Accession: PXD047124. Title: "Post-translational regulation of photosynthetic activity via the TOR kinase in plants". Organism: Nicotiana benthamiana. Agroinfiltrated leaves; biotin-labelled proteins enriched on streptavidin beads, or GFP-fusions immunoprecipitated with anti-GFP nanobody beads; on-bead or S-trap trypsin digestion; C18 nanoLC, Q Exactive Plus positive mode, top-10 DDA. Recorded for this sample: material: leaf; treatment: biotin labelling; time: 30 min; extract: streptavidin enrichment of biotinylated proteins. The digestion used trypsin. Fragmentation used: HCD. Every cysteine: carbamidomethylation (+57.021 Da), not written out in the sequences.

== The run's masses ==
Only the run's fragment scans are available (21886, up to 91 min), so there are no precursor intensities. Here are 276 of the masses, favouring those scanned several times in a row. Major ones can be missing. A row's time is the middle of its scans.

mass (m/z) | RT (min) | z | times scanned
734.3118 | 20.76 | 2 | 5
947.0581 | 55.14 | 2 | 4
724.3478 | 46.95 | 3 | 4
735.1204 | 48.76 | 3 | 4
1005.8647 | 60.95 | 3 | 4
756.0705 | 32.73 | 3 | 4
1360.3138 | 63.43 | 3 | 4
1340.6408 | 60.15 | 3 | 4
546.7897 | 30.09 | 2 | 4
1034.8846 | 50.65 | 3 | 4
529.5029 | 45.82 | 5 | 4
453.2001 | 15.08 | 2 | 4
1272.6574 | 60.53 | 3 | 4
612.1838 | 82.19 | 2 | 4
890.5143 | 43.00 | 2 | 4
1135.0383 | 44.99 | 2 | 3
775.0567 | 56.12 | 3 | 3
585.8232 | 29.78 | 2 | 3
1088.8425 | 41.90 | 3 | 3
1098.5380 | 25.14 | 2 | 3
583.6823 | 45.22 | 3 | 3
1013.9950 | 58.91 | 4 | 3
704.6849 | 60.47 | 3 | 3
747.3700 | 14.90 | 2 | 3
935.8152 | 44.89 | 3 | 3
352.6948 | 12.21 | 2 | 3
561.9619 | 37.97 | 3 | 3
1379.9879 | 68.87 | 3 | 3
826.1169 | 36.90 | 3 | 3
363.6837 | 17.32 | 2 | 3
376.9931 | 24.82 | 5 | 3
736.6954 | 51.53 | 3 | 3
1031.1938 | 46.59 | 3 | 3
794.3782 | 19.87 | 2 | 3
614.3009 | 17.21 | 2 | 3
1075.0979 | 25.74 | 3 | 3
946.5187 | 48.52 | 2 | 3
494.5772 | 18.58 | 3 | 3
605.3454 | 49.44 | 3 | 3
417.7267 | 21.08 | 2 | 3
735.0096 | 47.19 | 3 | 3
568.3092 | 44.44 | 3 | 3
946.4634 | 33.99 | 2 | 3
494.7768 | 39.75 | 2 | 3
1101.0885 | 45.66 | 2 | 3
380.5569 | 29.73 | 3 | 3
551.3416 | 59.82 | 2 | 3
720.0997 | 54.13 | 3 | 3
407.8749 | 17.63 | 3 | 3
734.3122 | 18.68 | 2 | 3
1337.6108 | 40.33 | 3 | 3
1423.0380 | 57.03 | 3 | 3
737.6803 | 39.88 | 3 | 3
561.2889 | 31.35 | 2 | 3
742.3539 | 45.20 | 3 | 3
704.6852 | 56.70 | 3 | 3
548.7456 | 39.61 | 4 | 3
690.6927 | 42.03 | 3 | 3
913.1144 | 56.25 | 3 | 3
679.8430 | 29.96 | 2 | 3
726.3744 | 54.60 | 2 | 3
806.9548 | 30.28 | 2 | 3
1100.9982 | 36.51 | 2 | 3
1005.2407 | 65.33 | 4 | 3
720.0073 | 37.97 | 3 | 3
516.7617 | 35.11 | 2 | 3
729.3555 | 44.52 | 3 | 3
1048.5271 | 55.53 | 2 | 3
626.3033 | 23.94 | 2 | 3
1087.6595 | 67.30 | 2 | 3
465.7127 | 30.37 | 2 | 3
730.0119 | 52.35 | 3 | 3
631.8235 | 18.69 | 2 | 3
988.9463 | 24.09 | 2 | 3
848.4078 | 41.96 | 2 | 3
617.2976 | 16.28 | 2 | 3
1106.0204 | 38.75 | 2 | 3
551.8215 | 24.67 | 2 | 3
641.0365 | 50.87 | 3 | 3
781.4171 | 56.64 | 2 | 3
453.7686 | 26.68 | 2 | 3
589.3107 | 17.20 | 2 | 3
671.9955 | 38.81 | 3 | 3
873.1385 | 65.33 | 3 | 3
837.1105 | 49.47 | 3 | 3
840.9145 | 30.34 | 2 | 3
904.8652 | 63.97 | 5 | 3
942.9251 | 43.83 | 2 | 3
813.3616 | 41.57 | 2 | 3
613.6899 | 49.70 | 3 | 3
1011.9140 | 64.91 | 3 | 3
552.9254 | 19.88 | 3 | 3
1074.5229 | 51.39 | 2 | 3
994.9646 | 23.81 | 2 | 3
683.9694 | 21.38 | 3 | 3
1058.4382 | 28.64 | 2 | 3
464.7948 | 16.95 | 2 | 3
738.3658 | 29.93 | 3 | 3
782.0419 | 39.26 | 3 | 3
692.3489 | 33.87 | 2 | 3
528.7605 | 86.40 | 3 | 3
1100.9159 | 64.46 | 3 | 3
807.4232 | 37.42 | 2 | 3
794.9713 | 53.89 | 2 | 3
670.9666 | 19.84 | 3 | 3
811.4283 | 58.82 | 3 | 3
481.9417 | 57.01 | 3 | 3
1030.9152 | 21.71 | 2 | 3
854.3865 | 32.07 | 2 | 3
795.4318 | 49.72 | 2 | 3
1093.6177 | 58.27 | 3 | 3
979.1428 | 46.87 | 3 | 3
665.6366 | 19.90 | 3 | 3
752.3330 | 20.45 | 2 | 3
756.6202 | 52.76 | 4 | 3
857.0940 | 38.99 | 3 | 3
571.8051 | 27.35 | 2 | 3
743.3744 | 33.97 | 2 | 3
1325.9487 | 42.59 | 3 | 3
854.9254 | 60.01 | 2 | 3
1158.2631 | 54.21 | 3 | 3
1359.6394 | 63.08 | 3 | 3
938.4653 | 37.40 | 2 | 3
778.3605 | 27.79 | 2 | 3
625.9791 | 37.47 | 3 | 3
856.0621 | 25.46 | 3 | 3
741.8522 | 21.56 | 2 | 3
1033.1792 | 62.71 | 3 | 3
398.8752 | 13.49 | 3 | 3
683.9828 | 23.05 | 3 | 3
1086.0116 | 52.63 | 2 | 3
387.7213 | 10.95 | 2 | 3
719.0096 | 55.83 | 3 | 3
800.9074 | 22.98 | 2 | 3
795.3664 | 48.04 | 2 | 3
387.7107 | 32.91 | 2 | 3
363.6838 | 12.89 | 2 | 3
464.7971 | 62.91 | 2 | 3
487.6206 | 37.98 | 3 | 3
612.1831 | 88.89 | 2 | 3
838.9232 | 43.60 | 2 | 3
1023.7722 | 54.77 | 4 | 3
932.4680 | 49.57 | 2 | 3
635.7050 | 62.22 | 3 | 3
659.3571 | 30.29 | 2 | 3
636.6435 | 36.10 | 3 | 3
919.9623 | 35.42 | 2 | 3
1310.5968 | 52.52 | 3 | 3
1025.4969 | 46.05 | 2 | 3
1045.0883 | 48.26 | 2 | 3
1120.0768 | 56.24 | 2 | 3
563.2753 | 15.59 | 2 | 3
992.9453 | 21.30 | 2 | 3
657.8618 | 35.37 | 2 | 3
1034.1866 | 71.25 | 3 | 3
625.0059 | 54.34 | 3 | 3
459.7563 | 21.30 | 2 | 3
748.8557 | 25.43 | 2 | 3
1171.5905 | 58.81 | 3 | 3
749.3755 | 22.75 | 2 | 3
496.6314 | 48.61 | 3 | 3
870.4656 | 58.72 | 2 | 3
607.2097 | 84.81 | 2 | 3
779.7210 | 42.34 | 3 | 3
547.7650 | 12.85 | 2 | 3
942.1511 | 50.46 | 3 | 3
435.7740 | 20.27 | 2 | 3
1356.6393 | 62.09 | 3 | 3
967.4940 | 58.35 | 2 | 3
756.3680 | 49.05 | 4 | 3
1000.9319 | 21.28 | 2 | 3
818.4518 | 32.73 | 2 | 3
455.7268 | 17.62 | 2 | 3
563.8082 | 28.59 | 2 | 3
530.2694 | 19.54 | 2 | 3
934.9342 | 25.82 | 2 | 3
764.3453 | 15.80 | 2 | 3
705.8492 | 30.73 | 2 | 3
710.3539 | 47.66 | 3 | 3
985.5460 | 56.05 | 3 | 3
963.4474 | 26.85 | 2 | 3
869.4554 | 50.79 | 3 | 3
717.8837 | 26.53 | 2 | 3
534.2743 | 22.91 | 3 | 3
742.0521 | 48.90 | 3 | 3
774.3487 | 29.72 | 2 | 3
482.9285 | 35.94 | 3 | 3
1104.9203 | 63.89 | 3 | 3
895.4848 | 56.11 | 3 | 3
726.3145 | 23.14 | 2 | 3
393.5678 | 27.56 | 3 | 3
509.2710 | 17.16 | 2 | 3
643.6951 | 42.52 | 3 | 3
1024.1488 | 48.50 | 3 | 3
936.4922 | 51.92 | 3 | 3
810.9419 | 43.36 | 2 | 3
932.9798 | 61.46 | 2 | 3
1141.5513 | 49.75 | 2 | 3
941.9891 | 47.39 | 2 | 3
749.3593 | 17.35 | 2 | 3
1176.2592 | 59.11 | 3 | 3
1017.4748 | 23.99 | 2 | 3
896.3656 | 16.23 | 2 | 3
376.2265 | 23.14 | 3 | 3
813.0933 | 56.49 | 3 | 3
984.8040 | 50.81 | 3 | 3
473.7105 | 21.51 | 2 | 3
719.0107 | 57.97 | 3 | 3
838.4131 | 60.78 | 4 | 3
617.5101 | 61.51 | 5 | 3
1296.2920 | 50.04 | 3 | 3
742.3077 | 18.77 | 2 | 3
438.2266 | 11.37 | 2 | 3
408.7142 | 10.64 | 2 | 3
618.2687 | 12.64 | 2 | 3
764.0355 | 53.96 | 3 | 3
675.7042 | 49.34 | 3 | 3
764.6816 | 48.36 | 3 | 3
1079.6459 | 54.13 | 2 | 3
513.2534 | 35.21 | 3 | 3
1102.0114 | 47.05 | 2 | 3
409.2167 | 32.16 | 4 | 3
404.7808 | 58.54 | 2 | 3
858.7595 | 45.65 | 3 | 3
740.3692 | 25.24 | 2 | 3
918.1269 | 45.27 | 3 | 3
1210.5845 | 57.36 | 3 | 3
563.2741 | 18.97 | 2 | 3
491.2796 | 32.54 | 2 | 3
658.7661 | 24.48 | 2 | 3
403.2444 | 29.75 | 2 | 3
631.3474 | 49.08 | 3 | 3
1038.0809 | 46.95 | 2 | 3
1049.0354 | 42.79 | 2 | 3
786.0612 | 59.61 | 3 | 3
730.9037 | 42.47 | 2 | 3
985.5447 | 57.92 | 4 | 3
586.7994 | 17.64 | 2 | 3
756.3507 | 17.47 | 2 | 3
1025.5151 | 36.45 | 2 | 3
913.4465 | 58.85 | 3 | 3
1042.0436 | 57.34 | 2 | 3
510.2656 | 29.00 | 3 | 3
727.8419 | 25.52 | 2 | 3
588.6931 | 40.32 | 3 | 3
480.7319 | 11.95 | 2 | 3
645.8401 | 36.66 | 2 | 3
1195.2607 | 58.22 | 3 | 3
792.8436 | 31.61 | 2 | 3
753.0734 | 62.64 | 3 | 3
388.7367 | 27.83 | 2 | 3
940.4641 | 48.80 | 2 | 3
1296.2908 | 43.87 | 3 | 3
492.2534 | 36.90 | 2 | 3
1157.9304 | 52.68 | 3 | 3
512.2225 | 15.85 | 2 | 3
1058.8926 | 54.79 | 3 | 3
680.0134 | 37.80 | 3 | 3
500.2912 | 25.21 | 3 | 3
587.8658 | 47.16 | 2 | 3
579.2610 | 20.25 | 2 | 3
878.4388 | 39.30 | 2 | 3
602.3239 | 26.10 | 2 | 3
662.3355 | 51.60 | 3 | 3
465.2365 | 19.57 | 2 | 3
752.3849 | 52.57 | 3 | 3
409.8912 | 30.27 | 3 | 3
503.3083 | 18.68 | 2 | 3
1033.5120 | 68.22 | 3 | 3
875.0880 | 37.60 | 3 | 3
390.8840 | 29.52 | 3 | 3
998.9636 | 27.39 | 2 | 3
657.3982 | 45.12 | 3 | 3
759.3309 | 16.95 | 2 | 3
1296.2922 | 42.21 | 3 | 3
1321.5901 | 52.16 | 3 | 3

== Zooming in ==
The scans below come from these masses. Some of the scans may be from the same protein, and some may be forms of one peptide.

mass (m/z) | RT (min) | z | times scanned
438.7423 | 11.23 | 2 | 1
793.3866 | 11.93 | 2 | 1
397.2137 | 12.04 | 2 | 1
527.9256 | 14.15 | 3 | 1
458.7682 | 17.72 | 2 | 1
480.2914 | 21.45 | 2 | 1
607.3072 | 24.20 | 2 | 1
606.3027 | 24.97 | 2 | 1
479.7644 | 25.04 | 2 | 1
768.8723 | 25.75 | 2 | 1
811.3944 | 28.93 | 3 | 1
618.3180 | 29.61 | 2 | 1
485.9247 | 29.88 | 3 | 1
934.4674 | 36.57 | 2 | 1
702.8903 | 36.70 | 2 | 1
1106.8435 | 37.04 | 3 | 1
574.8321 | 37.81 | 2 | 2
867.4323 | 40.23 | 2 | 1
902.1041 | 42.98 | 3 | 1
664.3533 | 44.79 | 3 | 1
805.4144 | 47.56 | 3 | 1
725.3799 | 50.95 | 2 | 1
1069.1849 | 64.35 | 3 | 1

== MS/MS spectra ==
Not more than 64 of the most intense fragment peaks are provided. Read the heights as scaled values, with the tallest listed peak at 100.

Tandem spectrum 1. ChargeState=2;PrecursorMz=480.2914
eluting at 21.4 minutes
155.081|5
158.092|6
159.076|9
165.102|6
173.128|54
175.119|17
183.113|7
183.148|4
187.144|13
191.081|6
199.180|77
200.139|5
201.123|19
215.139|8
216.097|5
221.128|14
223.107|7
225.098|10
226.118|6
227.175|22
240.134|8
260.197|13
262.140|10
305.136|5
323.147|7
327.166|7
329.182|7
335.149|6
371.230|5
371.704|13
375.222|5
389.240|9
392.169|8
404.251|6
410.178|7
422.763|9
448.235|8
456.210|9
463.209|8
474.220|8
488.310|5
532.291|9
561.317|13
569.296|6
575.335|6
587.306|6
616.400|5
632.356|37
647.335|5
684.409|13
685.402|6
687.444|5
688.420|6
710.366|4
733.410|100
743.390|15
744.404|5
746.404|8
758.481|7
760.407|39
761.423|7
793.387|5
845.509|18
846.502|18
Proposed peptide: LITGSVELK (99%)
Protein: Exportin-2 (LOC107778826, A0A1S3YR11, Nicotiana tabacum)
Marked peaks:
- 199.18: a(2)
- 227.18: b(2)
- 260.20: y(2)
- 371.23: y(3)-H2O
- 389.24: y(3)
- 488.31: y(4)
- 575.34: y(5)
- 632.36: y(6)
- 733.41: y(7)
- 846.50: y(8)

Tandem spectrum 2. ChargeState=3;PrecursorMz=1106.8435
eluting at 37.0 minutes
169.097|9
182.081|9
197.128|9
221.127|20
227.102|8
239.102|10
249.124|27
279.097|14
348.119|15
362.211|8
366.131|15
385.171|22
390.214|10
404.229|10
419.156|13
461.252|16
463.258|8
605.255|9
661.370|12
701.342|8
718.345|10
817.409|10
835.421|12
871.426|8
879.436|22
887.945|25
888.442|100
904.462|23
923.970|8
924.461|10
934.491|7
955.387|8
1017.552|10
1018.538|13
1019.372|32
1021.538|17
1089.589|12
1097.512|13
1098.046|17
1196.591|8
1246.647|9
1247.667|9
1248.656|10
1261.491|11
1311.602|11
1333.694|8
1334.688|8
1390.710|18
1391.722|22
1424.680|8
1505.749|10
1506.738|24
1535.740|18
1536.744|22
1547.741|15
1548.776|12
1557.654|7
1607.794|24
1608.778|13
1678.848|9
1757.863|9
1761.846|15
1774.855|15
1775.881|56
Proposed peptide: TFLTSDAVVTENKEPEPVVAGNPM[+15.9949]DNSGYGY selected as M+1 (80%)
Protein: RuBisCO large subunit-binding protein subunit beta, chloroplastic-like (LOC104240245, A0A1U7XUK7, Nicotiana sylvestris), if the peptide is right
Marked peaks:
- 182.08: y(1)
- 221.13: a(2)
- 239.10: y(2)
- 249.12: b(2)
- 362.21: b(3)
- 463.26: b(4)
- 718.35: b(7)-H2O
- 817.41: b(8)-H2O
- 835.42: b(8)
- 934.49: b(9)
- 1019.37: y(9)
- 1261.49: y(12)
- 1535.74: b(14)
- 1536.74: b(14) iso1
- 1761.85: b(16)

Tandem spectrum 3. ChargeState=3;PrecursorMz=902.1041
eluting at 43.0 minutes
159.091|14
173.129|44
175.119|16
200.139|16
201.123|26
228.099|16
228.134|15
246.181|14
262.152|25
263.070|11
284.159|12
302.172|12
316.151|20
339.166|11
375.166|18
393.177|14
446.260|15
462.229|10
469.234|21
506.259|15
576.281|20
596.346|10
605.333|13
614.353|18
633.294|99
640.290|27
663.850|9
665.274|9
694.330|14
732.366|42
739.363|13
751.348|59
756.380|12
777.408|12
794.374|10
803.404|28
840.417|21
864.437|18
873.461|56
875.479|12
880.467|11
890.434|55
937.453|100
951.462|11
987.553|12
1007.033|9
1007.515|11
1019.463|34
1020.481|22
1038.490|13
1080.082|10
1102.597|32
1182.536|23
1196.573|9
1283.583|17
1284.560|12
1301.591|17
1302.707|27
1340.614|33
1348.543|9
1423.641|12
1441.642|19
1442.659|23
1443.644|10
Proposed peptide: TSLVNVIATGGYSEDM[+15.9949]IPTVGFNM[+15.9949]R (90%)
Protein: ADP-ribosylation factor-like protein 8A (LOC104234484, A0A1U7X2G7, Nicotiana sylvestris)
Marked peaks:
- 175.12: y(1)
- 284.16: b(3)-H2O
- 302.17: b(3)
- 469.23: y(8)++
- 596.35: b(6)-H2O
- 614.35: b(6)
- 640.29: y(5)
- 739.36: y(6)
- 840.42: y(7)
- 873.46: y(8)-CH4SO
- 937.45: y(8)
- 1423.64: y(12)-H2O
- 1441.64: y(12)

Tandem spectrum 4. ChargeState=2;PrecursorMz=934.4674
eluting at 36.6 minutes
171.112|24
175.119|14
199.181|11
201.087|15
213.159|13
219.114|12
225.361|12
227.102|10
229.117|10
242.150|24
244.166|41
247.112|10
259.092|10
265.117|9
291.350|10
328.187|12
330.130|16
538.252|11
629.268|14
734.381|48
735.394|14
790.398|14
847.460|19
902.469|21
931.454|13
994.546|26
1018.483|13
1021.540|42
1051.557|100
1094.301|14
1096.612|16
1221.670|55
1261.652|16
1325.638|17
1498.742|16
Proposed peptide: AVAEEM[+15.9949]GIGFLGTGFQPK (90%)
Protein: Glutamate--cysteine ligase, chloroplastic (GSH1, Q1W2L8, Nicotiana tabacum)
Marked peaks:
- 171.11: b(2)
- 201.09: internal AE
- 242.15: b(3)
- 244.17: y(2)
- 259.09: internal EE
- 330.13: internal AEE
- 629.27: b(6)-H2O
- 734.38: y(7)
- 847.46: y(8)
- 902.47: prec-CH4SO++
- 994.55: y(9)
- 1051.56: y(10)
- 1221.67: y(12)

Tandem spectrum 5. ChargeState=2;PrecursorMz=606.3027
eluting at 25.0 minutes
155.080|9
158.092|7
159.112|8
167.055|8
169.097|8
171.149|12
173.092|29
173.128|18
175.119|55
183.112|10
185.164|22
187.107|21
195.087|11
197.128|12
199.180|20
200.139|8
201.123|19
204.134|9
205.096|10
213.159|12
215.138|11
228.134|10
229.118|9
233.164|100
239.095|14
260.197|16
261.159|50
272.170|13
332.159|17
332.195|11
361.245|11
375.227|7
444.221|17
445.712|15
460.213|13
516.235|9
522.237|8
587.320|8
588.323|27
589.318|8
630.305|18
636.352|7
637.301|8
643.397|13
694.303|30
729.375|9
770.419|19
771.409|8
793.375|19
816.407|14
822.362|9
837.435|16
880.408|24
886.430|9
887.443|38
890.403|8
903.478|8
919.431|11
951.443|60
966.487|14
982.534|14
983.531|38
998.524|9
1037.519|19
Proposed peptide: FLASVGM[+15.9949]DDLK (99%)
Protein: Pleckstrin homology domain-containing family A member 8-like (LOC104222984, A0A1U7W1Z1, Nicotiana sylvestris)
Marked peaks:
- 233.16: a(2)
- 260.20: y(2)
- 261.16: b(2)
- 332.20: b(3)
- 375.23: y(3)
- 630.31: y(6)-CH4SO
- 694.30: y(6)
- 729.38: y(7)-CH4SO
- 793.38: y(7)
- 816.41: y(8)-CH4SO
- 880.41: y(8)
- 887.44: y(9)-CH4SO
- 951.44: y(9)

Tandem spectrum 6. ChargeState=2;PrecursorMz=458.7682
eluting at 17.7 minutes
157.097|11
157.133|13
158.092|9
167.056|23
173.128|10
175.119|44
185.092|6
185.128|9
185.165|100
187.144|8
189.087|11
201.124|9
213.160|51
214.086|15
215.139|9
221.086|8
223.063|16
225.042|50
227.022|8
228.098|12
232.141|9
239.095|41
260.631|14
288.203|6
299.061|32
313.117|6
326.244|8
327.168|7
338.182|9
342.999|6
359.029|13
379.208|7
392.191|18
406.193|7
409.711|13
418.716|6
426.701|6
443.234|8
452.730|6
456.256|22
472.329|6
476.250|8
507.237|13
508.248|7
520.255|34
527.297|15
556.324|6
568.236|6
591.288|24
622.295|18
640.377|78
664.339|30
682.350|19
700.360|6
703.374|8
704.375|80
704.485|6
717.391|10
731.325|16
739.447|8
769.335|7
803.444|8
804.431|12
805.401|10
Proposed peptide: IVLAPM[+15.9949]TR (95%)
Protein: 12-oxophytodienoate reductase (LOC107773112, A0A1S3Y739, Nicotiana tabacum)
Marked peaks:
- 158.09: y(1)-NH3
- 175.12: y(1)
- 185.17: a(2)
- 213.16: b(2)
- 260.63: y(4)++
- 326.24: b(3)
- 456.26: y(4)-CH4SO
- 520.26: y(4)
- 527.30: y(5)-CH4SO
- 591.29: y(5)
- 640.38: y(6)-CH4SO
- 704.38: y(6)
- 739.45: y(7)-CH4SO
- 803.44: y(7)

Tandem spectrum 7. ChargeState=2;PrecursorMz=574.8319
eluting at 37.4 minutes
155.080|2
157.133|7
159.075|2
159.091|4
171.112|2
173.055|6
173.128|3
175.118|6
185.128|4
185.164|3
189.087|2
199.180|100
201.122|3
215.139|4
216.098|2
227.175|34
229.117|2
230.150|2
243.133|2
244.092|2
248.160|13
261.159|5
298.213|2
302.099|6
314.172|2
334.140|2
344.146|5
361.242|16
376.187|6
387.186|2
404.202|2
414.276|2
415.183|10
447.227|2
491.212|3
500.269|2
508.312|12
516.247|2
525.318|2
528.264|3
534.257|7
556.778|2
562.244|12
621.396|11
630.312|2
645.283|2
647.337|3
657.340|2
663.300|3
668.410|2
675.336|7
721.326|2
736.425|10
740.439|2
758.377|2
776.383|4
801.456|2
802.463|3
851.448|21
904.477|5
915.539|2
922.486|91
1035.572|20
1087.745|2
Proposed peptide: LLADDLFLTK (99%)
Protein: Uncharacterized protein LOC104235854 (LOC104235854, A0A1U7XAV1, Nicotiana sylvestris)
Marked peaks:
- 157.13: internal LA-CO
- 185.13: internal LA
- 199.18: a(2)
- 201.12: internal DL-CO
- 215.14: internal LT
- 227.18: b(2)
- 229.12: internal DL
- 230.15: y(2)-H2O
- 248.16: y(2)
- 261.16: internal LF
- 298.21: b(3)
- 302.10: internal ADD
- 344.15: internal DDL
- 361.24: y(3)
- 376.19: internal DLF
- 415.18: internal LADD
- 491.21: internal DDLF
- 500.27: a(5)
- 508.31: y(4)
- 528.26: b(5)
- 621.40: y(5)
- 736.43: y(6)
- 851.45: y(7)
- 904.48: y(8)-H2O
- 922.49: y(8)
- 1035.57: y(9)

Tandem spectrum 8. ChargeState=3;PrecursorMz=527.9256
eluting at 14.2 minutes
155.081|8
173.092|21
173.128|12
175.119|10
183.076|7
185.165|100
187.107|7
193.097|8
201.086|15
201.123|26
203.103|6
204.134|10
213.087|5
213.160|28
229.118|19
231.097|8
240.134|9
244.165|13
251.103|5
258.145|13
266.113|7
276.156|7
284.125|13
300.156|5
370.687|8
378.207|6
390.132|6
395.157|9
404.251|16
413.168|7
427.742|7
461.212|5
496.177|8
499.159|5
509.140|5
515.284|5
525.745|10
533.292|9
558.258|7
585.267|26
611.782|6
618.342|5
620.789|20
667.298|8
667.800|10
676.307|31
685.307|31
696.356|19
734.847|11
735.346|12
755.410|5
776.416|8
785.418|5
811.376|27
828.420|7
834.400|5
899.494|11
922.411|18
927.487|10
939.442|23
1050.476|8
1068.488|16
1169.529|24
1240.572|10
Proposed peptide: IVEATEQDYEKEK (99%)
Protein: RuBisCO large subunit-binding protein subunit beta, chloroplastic-like (LOC104240245, A0A1U7XUK7, Nicotiana sylvestris)
Marked peaks:
- 155.08: internal AT-H2O
- 173.09: internal AT
- 183.08: internal EA-H2O
- 185.17: a(2)
- 201.09: internal EA
- 201.12: internal VE-CO
- 203.10: internal TE-CO
- 213.09: internal TE-H2O
- 213.16: b(2)
- 229.12: internal VE
- 231.10: internal TE
- 258.15: y(2)-H2O
- 276.16: y(2)
- 300.16: internal VEA
- 404.25: y(3)
- 461.21: y(7)-H2O++
- 515.28: y(4)-H2O
- 525.75: y(8)-H2O++
- 533.29: y(4)
- 585.27: y(9)++
- 611.78: y(10)-H2O++
- 620.79: y(10)++
- 676.31: y(11)-H2O++
- 685.31: y(11)++
- 696.36: y(5)
- 734.85: y(12)++
- 735.35: y(12)++ iso1
- 811.38: y(6)
- 922.41: y(7)-NH3
- 939.44: y(7)
- 1050.48: y(8)-H2O
- 1068.49: y(8)
- 1169.53: y(9)
- 1240.57: y(10)

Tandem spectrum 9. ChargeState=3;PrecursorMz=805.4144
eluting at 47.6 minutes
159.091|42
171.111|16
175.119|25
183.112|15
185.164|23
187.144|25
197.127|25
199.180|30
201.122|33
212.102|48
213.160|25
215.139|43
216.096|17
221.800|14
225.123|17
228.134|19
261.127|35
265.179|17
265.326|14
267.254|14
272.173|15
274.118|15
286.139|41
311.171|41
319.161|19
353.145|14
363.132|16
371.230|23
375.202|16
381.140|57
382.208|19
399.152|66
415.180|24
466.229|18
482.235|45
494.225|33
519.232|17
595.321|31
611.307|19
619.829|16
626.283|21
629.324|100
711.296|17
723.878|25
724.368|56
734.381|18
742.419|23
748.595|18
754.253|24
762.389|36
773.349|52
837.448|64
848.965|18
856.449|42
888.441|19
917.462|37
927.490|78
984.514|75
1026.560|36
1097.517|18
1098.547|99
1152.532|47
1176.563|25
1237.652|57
Proposed peptide: LGDIEEFILM[+15.9949]PNVANLPNVGDK (90%)
Protein: a variant or close relative of Clathrin heavy chain (LOC107815448, A0A1S4C6G3, Nicotiana tabacum)
Marked peaks:
- 171.11: b(2)
- 286.14: b(3)
- 311.17: internal PNV
- 319.16: y(3)
- 382.21: internal PNVA
- 415.18: internal GDIE
- 629.32: y(6)
- 856.45: y(8)
- 917.46: b(8)
- 927.49: y(9)
- 1026.56: y(10)
- 1237.65: y(12)

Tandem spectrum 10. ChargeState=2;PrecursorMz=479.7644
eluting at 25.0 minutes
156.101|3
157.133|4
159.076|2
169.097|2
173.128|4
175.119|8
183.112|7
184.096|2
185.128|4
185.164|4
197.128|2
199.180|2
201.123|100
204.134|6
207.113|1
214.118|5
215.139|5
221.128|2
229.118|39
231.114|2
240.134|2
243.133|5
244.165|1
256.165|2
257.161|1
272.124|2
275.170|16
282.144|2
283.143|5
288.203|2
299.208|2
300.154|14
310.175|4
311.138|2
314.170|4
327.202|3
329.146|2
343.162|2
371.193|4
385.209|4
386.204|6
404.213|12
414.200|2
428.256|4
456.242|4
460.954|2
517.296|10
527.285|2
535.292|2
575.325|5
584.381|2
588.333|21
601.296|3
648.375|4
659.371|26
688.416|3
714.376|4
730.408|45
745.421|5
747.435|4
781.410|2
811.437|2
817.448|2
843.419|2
Proposed peptide: DLAAAIEAGK (99%)
Protein: Uncharacterized protein LOC104235854 (LOC104235854, A0A1U7XAV1, Nicotiana sylvestris)
Marked peaks:
- 157.13: internal LA-CO
- 185.13: internal LA
- 201.12: a(2)
- 204.13: y(2)
- 214.12: internal AAA
- 215.14: internal IE-CO
- 229.12: b(2)
- 243.13: internal IE
- 256.17: internal LAA
- 257.16: y(3)-H2O
- 275.17: y(3)
- 282.14: b(3)-H2O
- 300.15: b(3)
- 314.17: internal AIE
- 327.20: internal LAAA
- 371.19: b(4)
- 385.21: internal AAIE
- 386.20: y(4)-H2O
- 404.21: y(4)
- 517.30: y(5)
- 588.33: y(6)
- 659.37: y(7)
- 730.41: y(8)

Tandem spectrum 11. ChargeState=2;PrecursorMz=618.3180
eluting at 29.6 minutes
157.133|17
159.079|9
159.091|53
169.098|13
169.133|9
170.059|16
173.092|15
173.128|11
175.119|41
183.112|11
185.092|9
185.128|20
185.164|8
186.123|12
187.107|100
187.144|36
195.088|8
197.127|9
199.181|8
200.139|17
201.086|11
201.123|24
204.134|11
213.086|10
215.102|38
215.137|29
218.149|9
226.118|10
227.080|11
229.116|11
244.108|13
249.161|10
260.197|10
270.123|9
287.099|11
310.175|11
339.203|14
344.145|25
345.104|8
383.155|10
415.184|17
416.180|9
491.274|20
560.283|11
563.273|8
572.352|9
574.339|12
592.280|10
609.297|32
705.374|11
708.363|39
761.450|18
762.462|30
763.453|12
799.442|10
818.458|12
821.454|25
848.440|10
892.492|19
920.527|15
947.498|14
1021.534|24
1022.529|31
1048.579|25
Proposed peptide: DVEALVNNYAK (99%)
Protein: Signal peptidase complex subunit 2 (LOC104239778, A0A1U7XPJ2, Nicotiana sylvestris)
Marked peaks:
- 187.11: a(2)
- 200.14: y(2)-H2O
- 201.12: y(2)-NH3
- 215.10: b(2)
- 218.15: y(2)
- 344.15: b(3)
- 415.18: b(4)
- 592.28: y(5)-NH3
- 609.30: y(5)
- 708.36: y(6)
- 821.45: y(7)
- 892.49: y(8)
- 1021.53: y(9)

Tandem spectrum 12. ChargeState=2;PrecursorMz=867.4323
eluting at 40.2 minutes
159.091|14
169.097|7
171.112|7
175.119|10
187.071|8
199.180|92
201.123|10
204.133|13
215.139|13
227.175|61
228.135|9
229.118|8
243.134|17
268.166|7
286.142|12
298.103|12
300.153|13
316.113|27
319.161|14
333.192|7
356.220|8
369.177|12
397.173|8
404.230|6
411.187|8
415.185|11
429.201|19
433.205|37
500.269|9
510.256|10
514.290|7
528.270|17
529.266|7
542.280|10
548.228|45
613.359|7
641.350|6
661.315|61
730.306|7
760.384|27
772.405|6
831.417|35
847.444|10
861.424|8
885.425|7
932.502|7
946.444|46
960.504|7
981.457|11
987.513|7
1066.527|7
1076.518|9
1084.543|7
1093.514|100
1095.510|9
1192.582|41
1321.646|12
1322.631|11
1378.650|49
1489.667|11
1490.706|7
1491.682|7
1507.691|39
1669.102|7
Proposed peptide: ILEGEVFDAVLDNN[+0.9840]GK (99%)
Protein: Chloroplast stem-loop binding protein of 41 kDa a, chloroplastic (LOC104242851, A0A1U7YBU4, Nicotiana sylvestris)
Marked peaks:
- 171.11: internal AV
- 187.07: internal EG
- 199.18: a(2)
- 201.12: internal EV-CO
- 204.13: y(2)
- 215.14: internal LE-CO
- 227.18: b(2)
- 229.12: internal EV
- 243.13: internal LE
- 298.10: internal EGE-H2O
- 300.15: internal LEG
- 316.11: internal EGE
- 319.16: y(3)
- 356.22: b(3)
- 433.21: y(4)
- 514.29: a(5)
- 542.28: b(5)
- 548.23: y(5)
- 641.35: b(6)
- 661.32: y(6)
- 760.38: y(7)
- 831.42: y(8)
- 885.43: b(8)-H2O
- 946.44: y(9)
- 1093.51: y(10)
- 1192.58: y(11)
- 1378.65: y(13)
- 1489.67: y(14)-H2O
- 1507.69: y(14)

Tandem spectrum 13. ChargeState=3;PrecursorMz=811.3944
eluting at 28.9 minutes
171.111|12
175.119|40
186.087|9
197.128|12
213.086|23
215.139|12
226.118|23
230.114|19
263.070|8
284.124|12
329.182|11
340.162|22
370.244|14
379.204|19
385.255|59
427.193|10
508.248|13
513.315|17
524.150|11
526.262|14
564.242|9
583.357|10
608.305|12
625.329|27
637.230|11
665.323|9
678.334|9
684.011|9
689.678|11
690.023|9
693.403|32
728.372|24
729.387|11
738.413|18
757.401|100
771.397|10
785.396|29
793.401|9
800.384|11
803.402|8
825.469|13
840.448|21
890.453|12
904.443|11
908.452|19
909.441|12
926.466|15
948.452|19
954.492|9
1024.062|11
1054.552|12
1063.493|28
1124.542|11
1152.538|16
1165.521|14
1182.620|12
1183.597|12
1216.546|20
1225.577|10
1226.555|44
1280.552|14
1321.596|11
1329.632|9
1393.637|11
Proposed peptide: ETAPQNSVVIIDMNM[+31.9898]PM[+15.9949]QPLR (30%); else ETAPQNSVVIIDM[+31.9898]NMPM[+15.9949]QPLR (10%)
Protein: Clathrin heavy chain (LOC107815448, A0A1S4C6G3, Nicotiana tabacum), if the peptide is right
Marked peaks (best match):
- 175.12: y(1)
- 213.09: b(2)-H2O
- 284.12: b(3)-H2O
- 340.16: internal PQN
- 379.20: y(6)++
- 385.26: y(3)
- 427.19: internal PQNS
- 513.32: y(4)
- 524.15: internal DMNM[+31.9898]
- 526.26: internal PQNSV
- 625.33: internal PQNSVV
- 693.40: y(6)-CH4SO
- 757.40: y(6)
- 771.40: y(13)-CH4SO++
- 803.40: y(13)++
- 908.45: b(9)-H2O
- 909.44: b(9)-NH3
- 926.47: b(9)
- 1165.52: y(9)
- 1216.55: y(10)-CH4SO
- 1280.55: y(10)
- 1329.63: y(11)-CH4SO
- 1393.64: y(11)

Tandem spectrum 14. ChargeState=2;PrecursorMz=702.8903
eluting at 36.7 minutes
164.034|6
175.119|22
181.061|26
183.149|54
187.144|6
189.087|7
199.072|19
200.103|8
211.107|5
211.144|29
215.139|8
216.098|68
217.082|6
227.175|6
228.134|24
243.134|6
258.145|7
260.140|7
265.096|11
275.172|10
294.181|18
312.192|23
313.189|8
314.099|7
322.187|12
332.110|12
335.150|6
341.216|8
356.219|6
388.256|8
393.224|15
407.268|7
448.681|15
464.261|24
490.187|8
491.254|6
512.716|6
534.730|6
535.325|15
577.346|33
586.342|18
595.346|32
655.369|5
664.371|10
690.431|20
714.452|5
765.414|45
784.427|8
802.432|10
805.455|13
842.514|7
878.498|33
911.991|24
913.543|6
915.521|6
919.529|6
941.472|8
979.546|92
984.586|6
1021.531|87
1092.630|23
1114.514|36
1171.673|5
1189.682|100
Proposed peptide: SQPLTITEFLQK (99%)
Protein: Protein TIC 62, chloroplastic (LOC104224400, A0A1U7WAS8, Nicotiana sylvestris)
Marked peaks:
- 183.15: internal PL-CO
- 187.14: internal LT-CO
- 199.07: b(2)-NH3
- 211.14: internal PL
- 215.14: internal LT
- 216.10: b(2)
- 258.15: y(2)-NH3
- 275.17: y(2)
- 294.18: internal PLT-H2O
- 312.19: internal PLT
- 388.26: y(3)
- 491.25: internal ITEF
- 535.33: y(4)
- 586.34: y(10)-H2O++
- 595.35: y(10)++
- 655.37: internal PLTITE
- 664.37: y(5)
- 765.41: y(6)
- 878.50: y(7)
- 979.55: y(8)
- 1092.63: y(9)
- 1171.67: y(10)-H2O
- 1189.68: y(10)
Apparently also in the isolation window: TWGGRPENVQAAQEALLIR, 3+, precursor 703.71. Ions: y(1) 175.12, y(6) 714.45, y(7) 842.51, y(8) 913.54, y(9) 984.59

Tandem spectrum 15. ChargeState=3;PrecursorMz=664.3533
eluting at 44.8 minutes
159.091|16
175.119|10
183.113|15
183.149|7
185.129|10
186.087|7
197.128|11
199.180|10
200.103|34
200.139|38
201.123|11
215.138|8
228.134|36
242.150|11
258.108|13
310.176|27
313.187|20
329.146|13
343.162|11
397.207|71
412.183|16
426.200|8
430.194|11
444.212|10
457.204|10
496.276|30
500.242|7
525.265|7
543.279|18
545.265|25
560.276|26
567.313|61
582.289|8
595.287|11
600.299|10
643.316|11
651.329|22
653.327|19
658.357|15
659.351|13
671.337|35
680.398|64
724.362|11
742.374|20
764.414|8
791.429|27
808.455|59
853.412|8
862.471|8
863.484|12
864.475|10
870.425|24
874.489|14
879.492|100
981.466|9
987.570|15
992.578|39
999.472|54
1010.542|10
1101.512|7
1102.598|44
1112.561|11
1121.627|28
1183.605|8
Proposed peptide: AGVSDLGAAQELAQLAVSYK (99%)
Protein: Protein TIC 62, chloroplastic (LOC104224400, A0A1U7WAS8, Nicotiana sylvestris)
Marked peaks:
- 185.13: internal LA
- 200.10: internal AQ
- 200.14: a(3)
- 228.13: b(3)
- 242.15: internal QL
- 258.11: internal QE
- 310.18: y(2)
- 313.19: internal LAQ
- 329.15: internal AQE
- 397.21: y(3)
- 412.18: b(5)-H2O
- 430.19: b(5)
- 496.28: y(4)
- 525.27: b(6)-H2O
- 543.28: b(6)
- 567.31: y(5)
- 582.29: b(7)-H2O
- 600.30: b(7)
- 653.33: b(8)-H2O
- 671.34: b(8)
- 680.40: y(6)
- 724.36: b(9)-H2O
- 742.37: b(9)
- 791.43: y(7)-NH3
- 808.46: y(7)
- 853.41: b(10)-NH3
- 862.47: y(8)-NH3
- 870.43: b(10)
- 879.49: y(8)
- 981.47: b(11)-H2O
- 992.58: y(9)
- 999.47: b(11)
- 1112.56: b(12)
- 1121.63: y(10)
- 1183.61: b(13)
Apparently also in the isolation window: QGMFVIPFMTR, 2+, precursor 663.84. Ions: y(1) 175.12, b(2) 186.09, y(5) 651.33, y(6) 764.41, y(7) 863.48, y(8) 1010.54

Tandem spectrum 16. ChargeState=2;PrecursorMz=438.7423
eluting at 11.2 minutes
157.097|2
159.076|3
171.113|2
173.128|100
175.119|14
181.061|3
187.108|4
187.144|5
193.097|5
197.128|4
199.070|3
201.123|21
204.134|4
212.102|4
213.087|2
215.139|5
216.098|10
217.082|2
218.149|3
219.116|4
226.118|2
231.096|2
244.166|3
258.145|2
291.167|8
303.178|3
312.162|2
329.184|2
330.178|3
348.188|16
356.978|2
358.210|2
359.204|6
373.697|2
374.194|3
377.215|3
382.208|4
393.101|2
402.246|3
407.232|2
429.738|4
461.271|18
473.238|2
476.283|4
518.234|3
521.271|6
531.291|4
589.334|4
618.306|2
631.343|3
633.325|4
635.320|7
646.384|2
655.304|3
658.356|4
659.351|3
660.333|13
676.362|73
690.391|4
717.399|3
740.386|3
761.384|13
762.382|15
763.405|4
Proposed peptide: TVSQLGSGK (99%)
Protein: Acyl-coenzyme A oxidase (LOC104233747, A0A1U7X3Q7, Nicotiana sylvestris)
Marked peaks:
- 171.11: internal LG
- 173.13: a(2)
- 187.11: y(2)-NH3
- 201.12: b(2)
- 204.13: y(2)
- 216.10: internal SQ
- 258.15: internal LGS
- 291.17: y(3)
- 329.18: internal SQL
- 330.18: y(4)-H2O
- 348.19: y(4)
- 429.74: prec-H2O++
- 461.27: y(5)
- 589.33: y(6)
- 658.36: y(7)-H2O
- 676.36: y(7)

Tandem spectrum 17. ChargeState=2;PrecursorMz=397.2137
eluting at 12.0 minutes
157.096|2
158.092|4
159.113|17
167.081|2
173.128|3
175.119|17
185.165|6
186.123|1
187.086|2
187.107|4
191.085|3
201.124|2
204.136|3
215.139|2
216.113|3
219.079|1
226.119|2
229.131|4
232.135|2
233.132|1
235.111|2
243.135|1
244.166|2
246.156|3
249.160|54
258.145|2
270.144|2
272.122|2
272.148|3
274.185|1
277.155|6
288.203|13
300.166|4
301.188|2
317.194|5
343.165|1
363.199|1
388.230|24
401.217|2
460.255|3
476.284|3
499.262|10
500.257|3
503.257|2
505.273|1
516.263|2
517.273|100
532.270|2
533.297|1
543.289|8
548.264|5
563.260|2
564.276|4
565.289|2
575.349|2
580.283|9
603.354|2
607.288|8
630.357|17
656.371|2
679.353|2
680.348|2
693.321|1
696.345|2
Proposed peptide: YIEAAAR (99%)
Protein: Clathrin heavy chain (LOC107815448, A0A1S4C6G3, Nicotiana tabacum)
Marked peaks:
- 158.09: y(1)-NH3
- 175.12: y(1)
- 215.14: internal IE-CO
- 229.13: y(2)-NH3
- 243.14: internal IE
- 246.16: y(2)
- 249.16: a(2)
- 272.12: internal EAA
- 277.16: b(2)
- 300.17: y(3)-NH3
- 317.19: y(3)
- 388.23: y(4)
- 499.26: y(5)-H2O
- 517.27: y(5)
- 630.36: y(6)

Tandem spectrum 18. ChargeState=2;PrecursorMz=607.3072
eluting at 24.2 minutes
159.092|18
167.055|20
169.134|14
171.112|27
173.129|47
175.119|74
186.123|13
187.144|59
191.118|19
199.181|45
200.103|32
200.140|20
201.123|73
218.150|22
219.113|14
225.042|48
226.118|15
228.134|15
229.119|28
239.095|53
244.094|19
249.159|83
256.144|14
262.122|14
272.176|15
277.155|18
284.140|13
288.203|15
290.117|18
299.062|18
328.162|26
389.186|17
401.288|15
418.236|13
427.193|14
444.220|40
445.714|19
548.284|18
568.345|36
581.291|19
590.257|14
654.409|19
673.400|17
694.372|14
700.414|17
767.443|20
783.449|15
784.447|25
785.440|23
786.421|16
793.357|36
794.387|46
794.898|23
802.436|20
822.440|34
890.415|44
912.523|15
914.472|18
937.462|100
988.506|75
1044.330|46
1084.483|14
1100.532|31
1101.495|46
Proposed peptide: LYDGALYEAAK (99%)
Protein: Clathrin heavy chain (LOC107815448, A0A1S4C6G3, Nicotiana tabacum)
Marked peaks:
- 200.14: y(2)-H2O
- 201.12: y(2)-NH3
- 218.15: y(2)
- 244.09: internal DGA
- 249.16: a(2)
- 277.16: b(2)
- 418.24: y(4)
- 581.29: y(5)
- 694.37: y(6)
- 822.44: y(8)
- 937.46: y(9)
- 1100.53: y(10)

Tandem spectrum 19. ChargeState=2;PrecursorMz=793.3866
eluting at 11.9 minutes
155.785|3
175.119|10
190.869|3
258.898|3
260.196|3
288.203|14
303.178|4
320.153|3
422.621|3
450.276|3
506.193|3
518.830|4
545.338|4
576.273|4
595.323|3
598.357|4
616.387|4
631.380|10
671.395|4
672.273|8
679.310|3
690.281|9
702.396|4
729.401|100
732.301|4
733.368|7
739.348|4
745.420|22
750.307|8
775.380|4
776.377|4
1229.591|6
Proposed peptide: no confident match

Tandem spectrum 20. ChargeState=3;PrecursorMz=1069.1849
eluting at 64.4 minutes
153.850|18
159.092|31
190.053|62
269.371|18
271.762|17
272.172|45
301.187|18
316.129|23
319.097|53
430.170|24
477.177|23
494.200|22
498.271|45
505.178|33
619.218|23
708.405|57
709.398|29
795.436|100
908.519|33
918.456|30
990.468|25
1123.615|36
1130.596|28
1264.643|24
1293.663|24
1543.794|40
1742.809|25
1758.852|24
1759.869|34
Proposed peptide: [+42.0106]-M[+15.9949]EWNPETLQFLSQCFLNTLSPLPEPR (99%)
Protein: Exportin-2 (LOC107778826, A0A1S3YR11, Nicotiana tabacum)
Marked peaks:
- 159.09: Imm-W
- 190.05: b(1)
- 272.17: y(2)
- 316.13: internal EW
- 319.10: b(2)
- 430.17: internal EWN
- 477.18: a(3)
- 498.27: y(4)
- 505.18: b(3)
- 619.22: b(4)
- 708.41: y(6)
- 795.44: y(7)
- 908.52: y(8)
- 1123.62: y(10)
- 1130.60: y(19)++
- 1543.79: y(13)

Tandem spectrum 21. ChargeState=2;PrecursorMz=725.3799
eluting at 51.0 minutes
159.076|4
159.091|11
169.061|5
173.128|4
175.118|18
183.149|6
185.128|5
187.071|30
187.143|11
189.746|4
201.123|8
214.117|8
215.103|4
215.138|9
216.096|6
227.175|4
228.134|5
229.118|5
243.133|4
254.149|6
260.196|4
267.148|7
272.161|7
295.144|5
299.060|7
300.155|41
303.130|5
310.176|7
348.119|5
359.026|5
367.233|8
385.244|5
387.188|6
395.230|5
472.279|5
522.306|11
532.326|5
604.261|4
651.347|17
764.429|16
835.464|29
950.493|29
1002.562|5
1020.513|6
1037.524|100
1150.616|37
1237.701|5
Proposed peptide: EGLISDAIESFIR (99%)
Protein: a variant or close relative of Clathrin heavy chain (LOC107815448, A0A1S4C6G3, Nicotiana tabacum)
Marked peaks:
- 159.08: a(2)
- 169.06: b(2)-H2O
- 173.13: internal IS-CO
- 175.12: y(1)
- 185.13: internal AI
- 187.07: b(2)
- 201.12: internal IS
- 215.14: internal IE-CO
- 227.18: internal LI
- 243.13: internal IE
- 272.16: a(3)
- 300.16: b(3)
- 387.19: internal ISDA
- 395.23: b(4)-H2O
- 522.31: y(4)
- 651.35: y(5)
- 764.43: y(6)
- 835.46: y(7)
- 950.49: y(8)
- 1037.52: y(9)
- 1150.62: y(10)

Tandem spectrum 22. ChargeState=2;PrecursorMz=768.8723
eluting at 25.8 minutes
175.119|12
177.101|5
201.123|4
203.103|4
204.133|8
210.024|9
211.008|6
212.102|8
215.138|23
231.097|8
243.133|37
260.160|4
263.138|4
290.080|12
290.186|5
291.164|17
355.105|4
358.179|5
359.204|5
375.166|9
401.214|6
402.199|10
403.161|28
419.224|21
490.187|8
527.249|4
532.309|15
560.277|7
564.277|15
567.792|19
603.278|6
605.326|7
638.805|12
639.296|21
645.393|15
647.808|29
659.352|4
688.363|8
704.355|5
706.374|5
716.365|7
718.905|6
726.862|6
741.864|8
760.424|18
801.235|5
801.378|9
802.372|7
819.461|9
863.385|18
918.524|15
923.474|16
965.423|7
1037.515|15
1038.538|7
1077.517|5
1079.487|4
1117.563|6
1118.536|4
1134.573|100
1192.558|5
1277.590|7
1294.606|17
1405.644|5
Proposed peptide: IECPNYDLIQSGK (99%)
Protein: Heme-binding protein 2 (LOC104226016, A0A1U7W877, Nicotiana sylvestris)
Marked peaks:
- 204.13: y(2)
- 212.10: internal PN
- 215.14: a(2)
- 243.13: b(2)
- 290.08: internal EC
- 291.16: y(3)
- 375.17: a(3)
- 401.21: y(4)-H2O
- 402.20: y(4)-NH3
- 403.16: b(3)
- 419.22: y(4)
- 532.31: y(5)
- 567.79: y(10)++
- 603.28: internal PNYDL
- 638.81: y(11)-H2O++
- 639.30: y(11)-NH3++
- 645.39: y(6)
- 647.81: y(11)++
- 760.42: y(7)
- 923.47: y(8)
- 1037.52: y(9)
- 1117.56: y(10)-NH3
- 1134.57: y(10)
- 1277.59: y(11)-NH3
- 1294.61: y(11)
- 1405.64: y(12)-H2O

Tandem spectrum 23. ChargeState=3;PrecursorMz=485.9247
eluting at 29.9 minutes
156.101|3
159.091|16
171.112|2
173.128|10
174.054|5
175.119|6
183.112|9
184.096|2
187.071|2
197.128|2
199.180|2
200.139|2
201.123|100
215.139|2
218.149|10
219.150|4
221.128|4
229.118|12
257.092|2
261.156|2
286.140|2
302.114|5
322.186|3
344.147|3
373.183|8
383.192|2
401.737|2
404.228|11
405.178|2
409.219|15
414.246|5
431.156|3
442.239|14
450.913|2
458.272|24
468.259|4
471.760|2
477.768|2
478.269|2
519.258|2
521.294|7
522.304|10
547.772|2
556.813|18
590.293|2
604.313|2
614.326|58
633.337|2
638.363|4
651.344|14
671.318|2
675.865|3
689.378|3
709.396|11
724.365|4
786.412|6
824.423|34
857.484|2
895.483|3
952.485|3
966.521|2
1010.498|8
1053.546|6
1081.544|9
Proposed peptide: DLDAVRPVADWAK (99%)
Protein: Chloroplast stem-loop binding protein of 41 kDa a, chloroplastic (LOC104242851, A0A1U7YBU4, Nicotiana sylvestris)
Marked peaks:
- 159.09: Imm-W
- 171.11: internal AV
- 187.07: internal DA
- 197.13: internal PV
- 200.14: y(2)-H2O
- 201.12: a(2)
- 218.15: y(2)
- 229.12: b(2)
- 286.14: internal DAV
- 302.11: internal DW
- 344.15: b(3)
- 383.19: internal PVAD
- 404.23: y(3)
- 442.24: internal DAVR
- 471.76: y(8)++
- 519.26: y(4)
- 521.29: y(9)++
- 556.81: y(10)++
- 590.29: y(5)
- 614.33: y(11)++
- 786.41: y(7)

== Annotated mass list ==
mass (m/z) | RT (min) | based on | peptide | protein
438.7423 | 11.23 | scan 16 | TVSQLGSGK | Acyl-coenzyme A oxidase (A0A1U7X3Q7)
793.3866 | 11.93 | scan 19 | unknown | -
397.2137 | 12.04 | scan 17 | YIEAAAR | Clathrin heavy chain (A0A1S4C6G3)
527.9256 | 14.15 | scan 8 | IVEATEQDYEKEK | RuBisCO large subunit-binding protein subunit beta, chloroplastic-like (A0A1U7XUK7)
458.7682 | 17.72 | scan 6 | IVLAPM[+15.9949]TR | 12-oxophytodienoate reductase (A0A1S3Y739)
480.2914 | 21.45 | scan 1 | LITGSVELK | Exportin-2 (A0A1S3YR11)
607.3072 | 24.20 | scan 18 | LYDGALYEAAK | Clathrin heavy chain (A0A1S4C6G3)
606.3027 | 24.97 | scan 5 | FLASVGM[+15.9949]DDLK | Pleckstrin homology domain-containing family A member 8-like (A0A1U7W1Z1)
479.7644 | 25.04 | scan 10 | DLAAAIEAGK | Uncharacterized protein LOC104235854 (A0A1U7XAV1)
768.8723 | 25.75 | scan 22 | IECPNYDLIQSGK | Heme-binding protein 2 (A0A1U7W877)
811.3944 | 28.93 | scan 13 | ETAPQNSVVIIDMNM[+31.9898]PM[+15.9949]QPLR (only a guess) | Clathrin heavy chain (A0A1S4C6G3), if the peptide is right
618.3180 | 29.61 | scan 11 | DVEALVNNYAK | Signal peptidase complex subunit 2 (A0A1U7XPJ2)
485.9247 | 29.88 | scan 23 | DLDAVRPVADWAK | Chloroplast stem-loop binding protein of 41 kDa a, chloroplastic (A0A1U7YBU4)
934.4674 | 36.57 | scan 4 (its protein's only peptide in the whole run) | AVAEEM[+15.9949]GIGFLGTGFQPK | GSH1 (rests on one peptide)
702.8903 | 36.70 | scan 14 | SQPLTITEFLQK | Protein TIC 62, chloroplastic (A0A1U7WAS8)
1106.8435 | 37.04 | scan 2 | TFLTSDAVVTENKEPEPVVAGNPM[+15.9949]DNSGYGY selected as M+1 (uncertain) | RuBisCO large subunit-binding protein subunit beta, chloroplastic-like (A0A1U7XUK7), if the peptide is right
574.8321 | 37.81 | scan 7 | LLADDLFLTK | Uncharacterized protein LOC104235854 (A0A1U7XAV1)
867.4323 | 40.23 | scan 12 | ILEGEVFDAVLDNN[+0.9840]GK | Chloroplast stem-loop binding protein of 41 kDa a, chloroplastic (A0A1U7YBU4)
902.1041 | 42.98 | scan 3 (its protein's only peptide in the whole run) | TSLVNVIATGGYSEDM[+15.9949]IPTVGFNM[+15.9949]R | ADP-ribosylation factor-like protein 8A (A0A1U7X2G7) (rests on one peptide)
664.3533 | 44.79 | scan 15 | AGVSDLGAAQELAQLAVSYK | Protein TIC 62, chloroplastic (A0A1U7WAS8)
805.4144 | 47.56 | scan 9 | LGDIEEFILM[+15.9949]PNVANLPNVGDK | a variant or close relative of Clathrin heavy chain (A0A1S4C6G3)
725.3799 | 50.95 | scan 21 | EGLISDAIESFIR | a variant or close relative of Clathrin heavy chain (A0A1S4C6G3)
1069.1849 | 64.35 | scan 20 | [+42.0106]-M[+15.9949]EWNPETLQFLSQCFLNTLSPLPEPR | Exportin-2 (A0A1S3YR11)

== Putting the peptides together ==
- Scans 1 and 20: 2 peptides of Exportin-2 (LOC107778826, A0A1S3YR11, Nicotiana tabacum). These scans cover residues 1-26 and 840-848 of its 975 residues.
- Scans 7 and 10: 2 peptides of Uncharacterized protein LOC104235854 (LOC104235854, A0A1U7XAV1, Nicotiana sylvestris). These scans cover residues 108-117 and 148-157 of its 377 residues.
- Scans 9, 17, 18 and 21: 4 peptides of Clathrin heavy chain (LOC107815448, A0A1S4C6G3, Nicotiana tabacum) or of its close relatives. Scan 13 may belong here too.
- Scans 12 and 23: 2 peptides of Chloroplast stem-loop binding protein of 41 kDa a, chloroplastic (LOC104242851, A0A1U7YBU4, Nicotiana sylvestris). These scans cover residues 148-176 of its 402 residues.
- Scans 14 and 15: 2 peptides of Protein TIC 62, chloroplastic (LOC104224400, A0A1U7WAS8, Nicotiana sylvestris). These scans cover residues 127-146 and 245-256 of its 508 residues.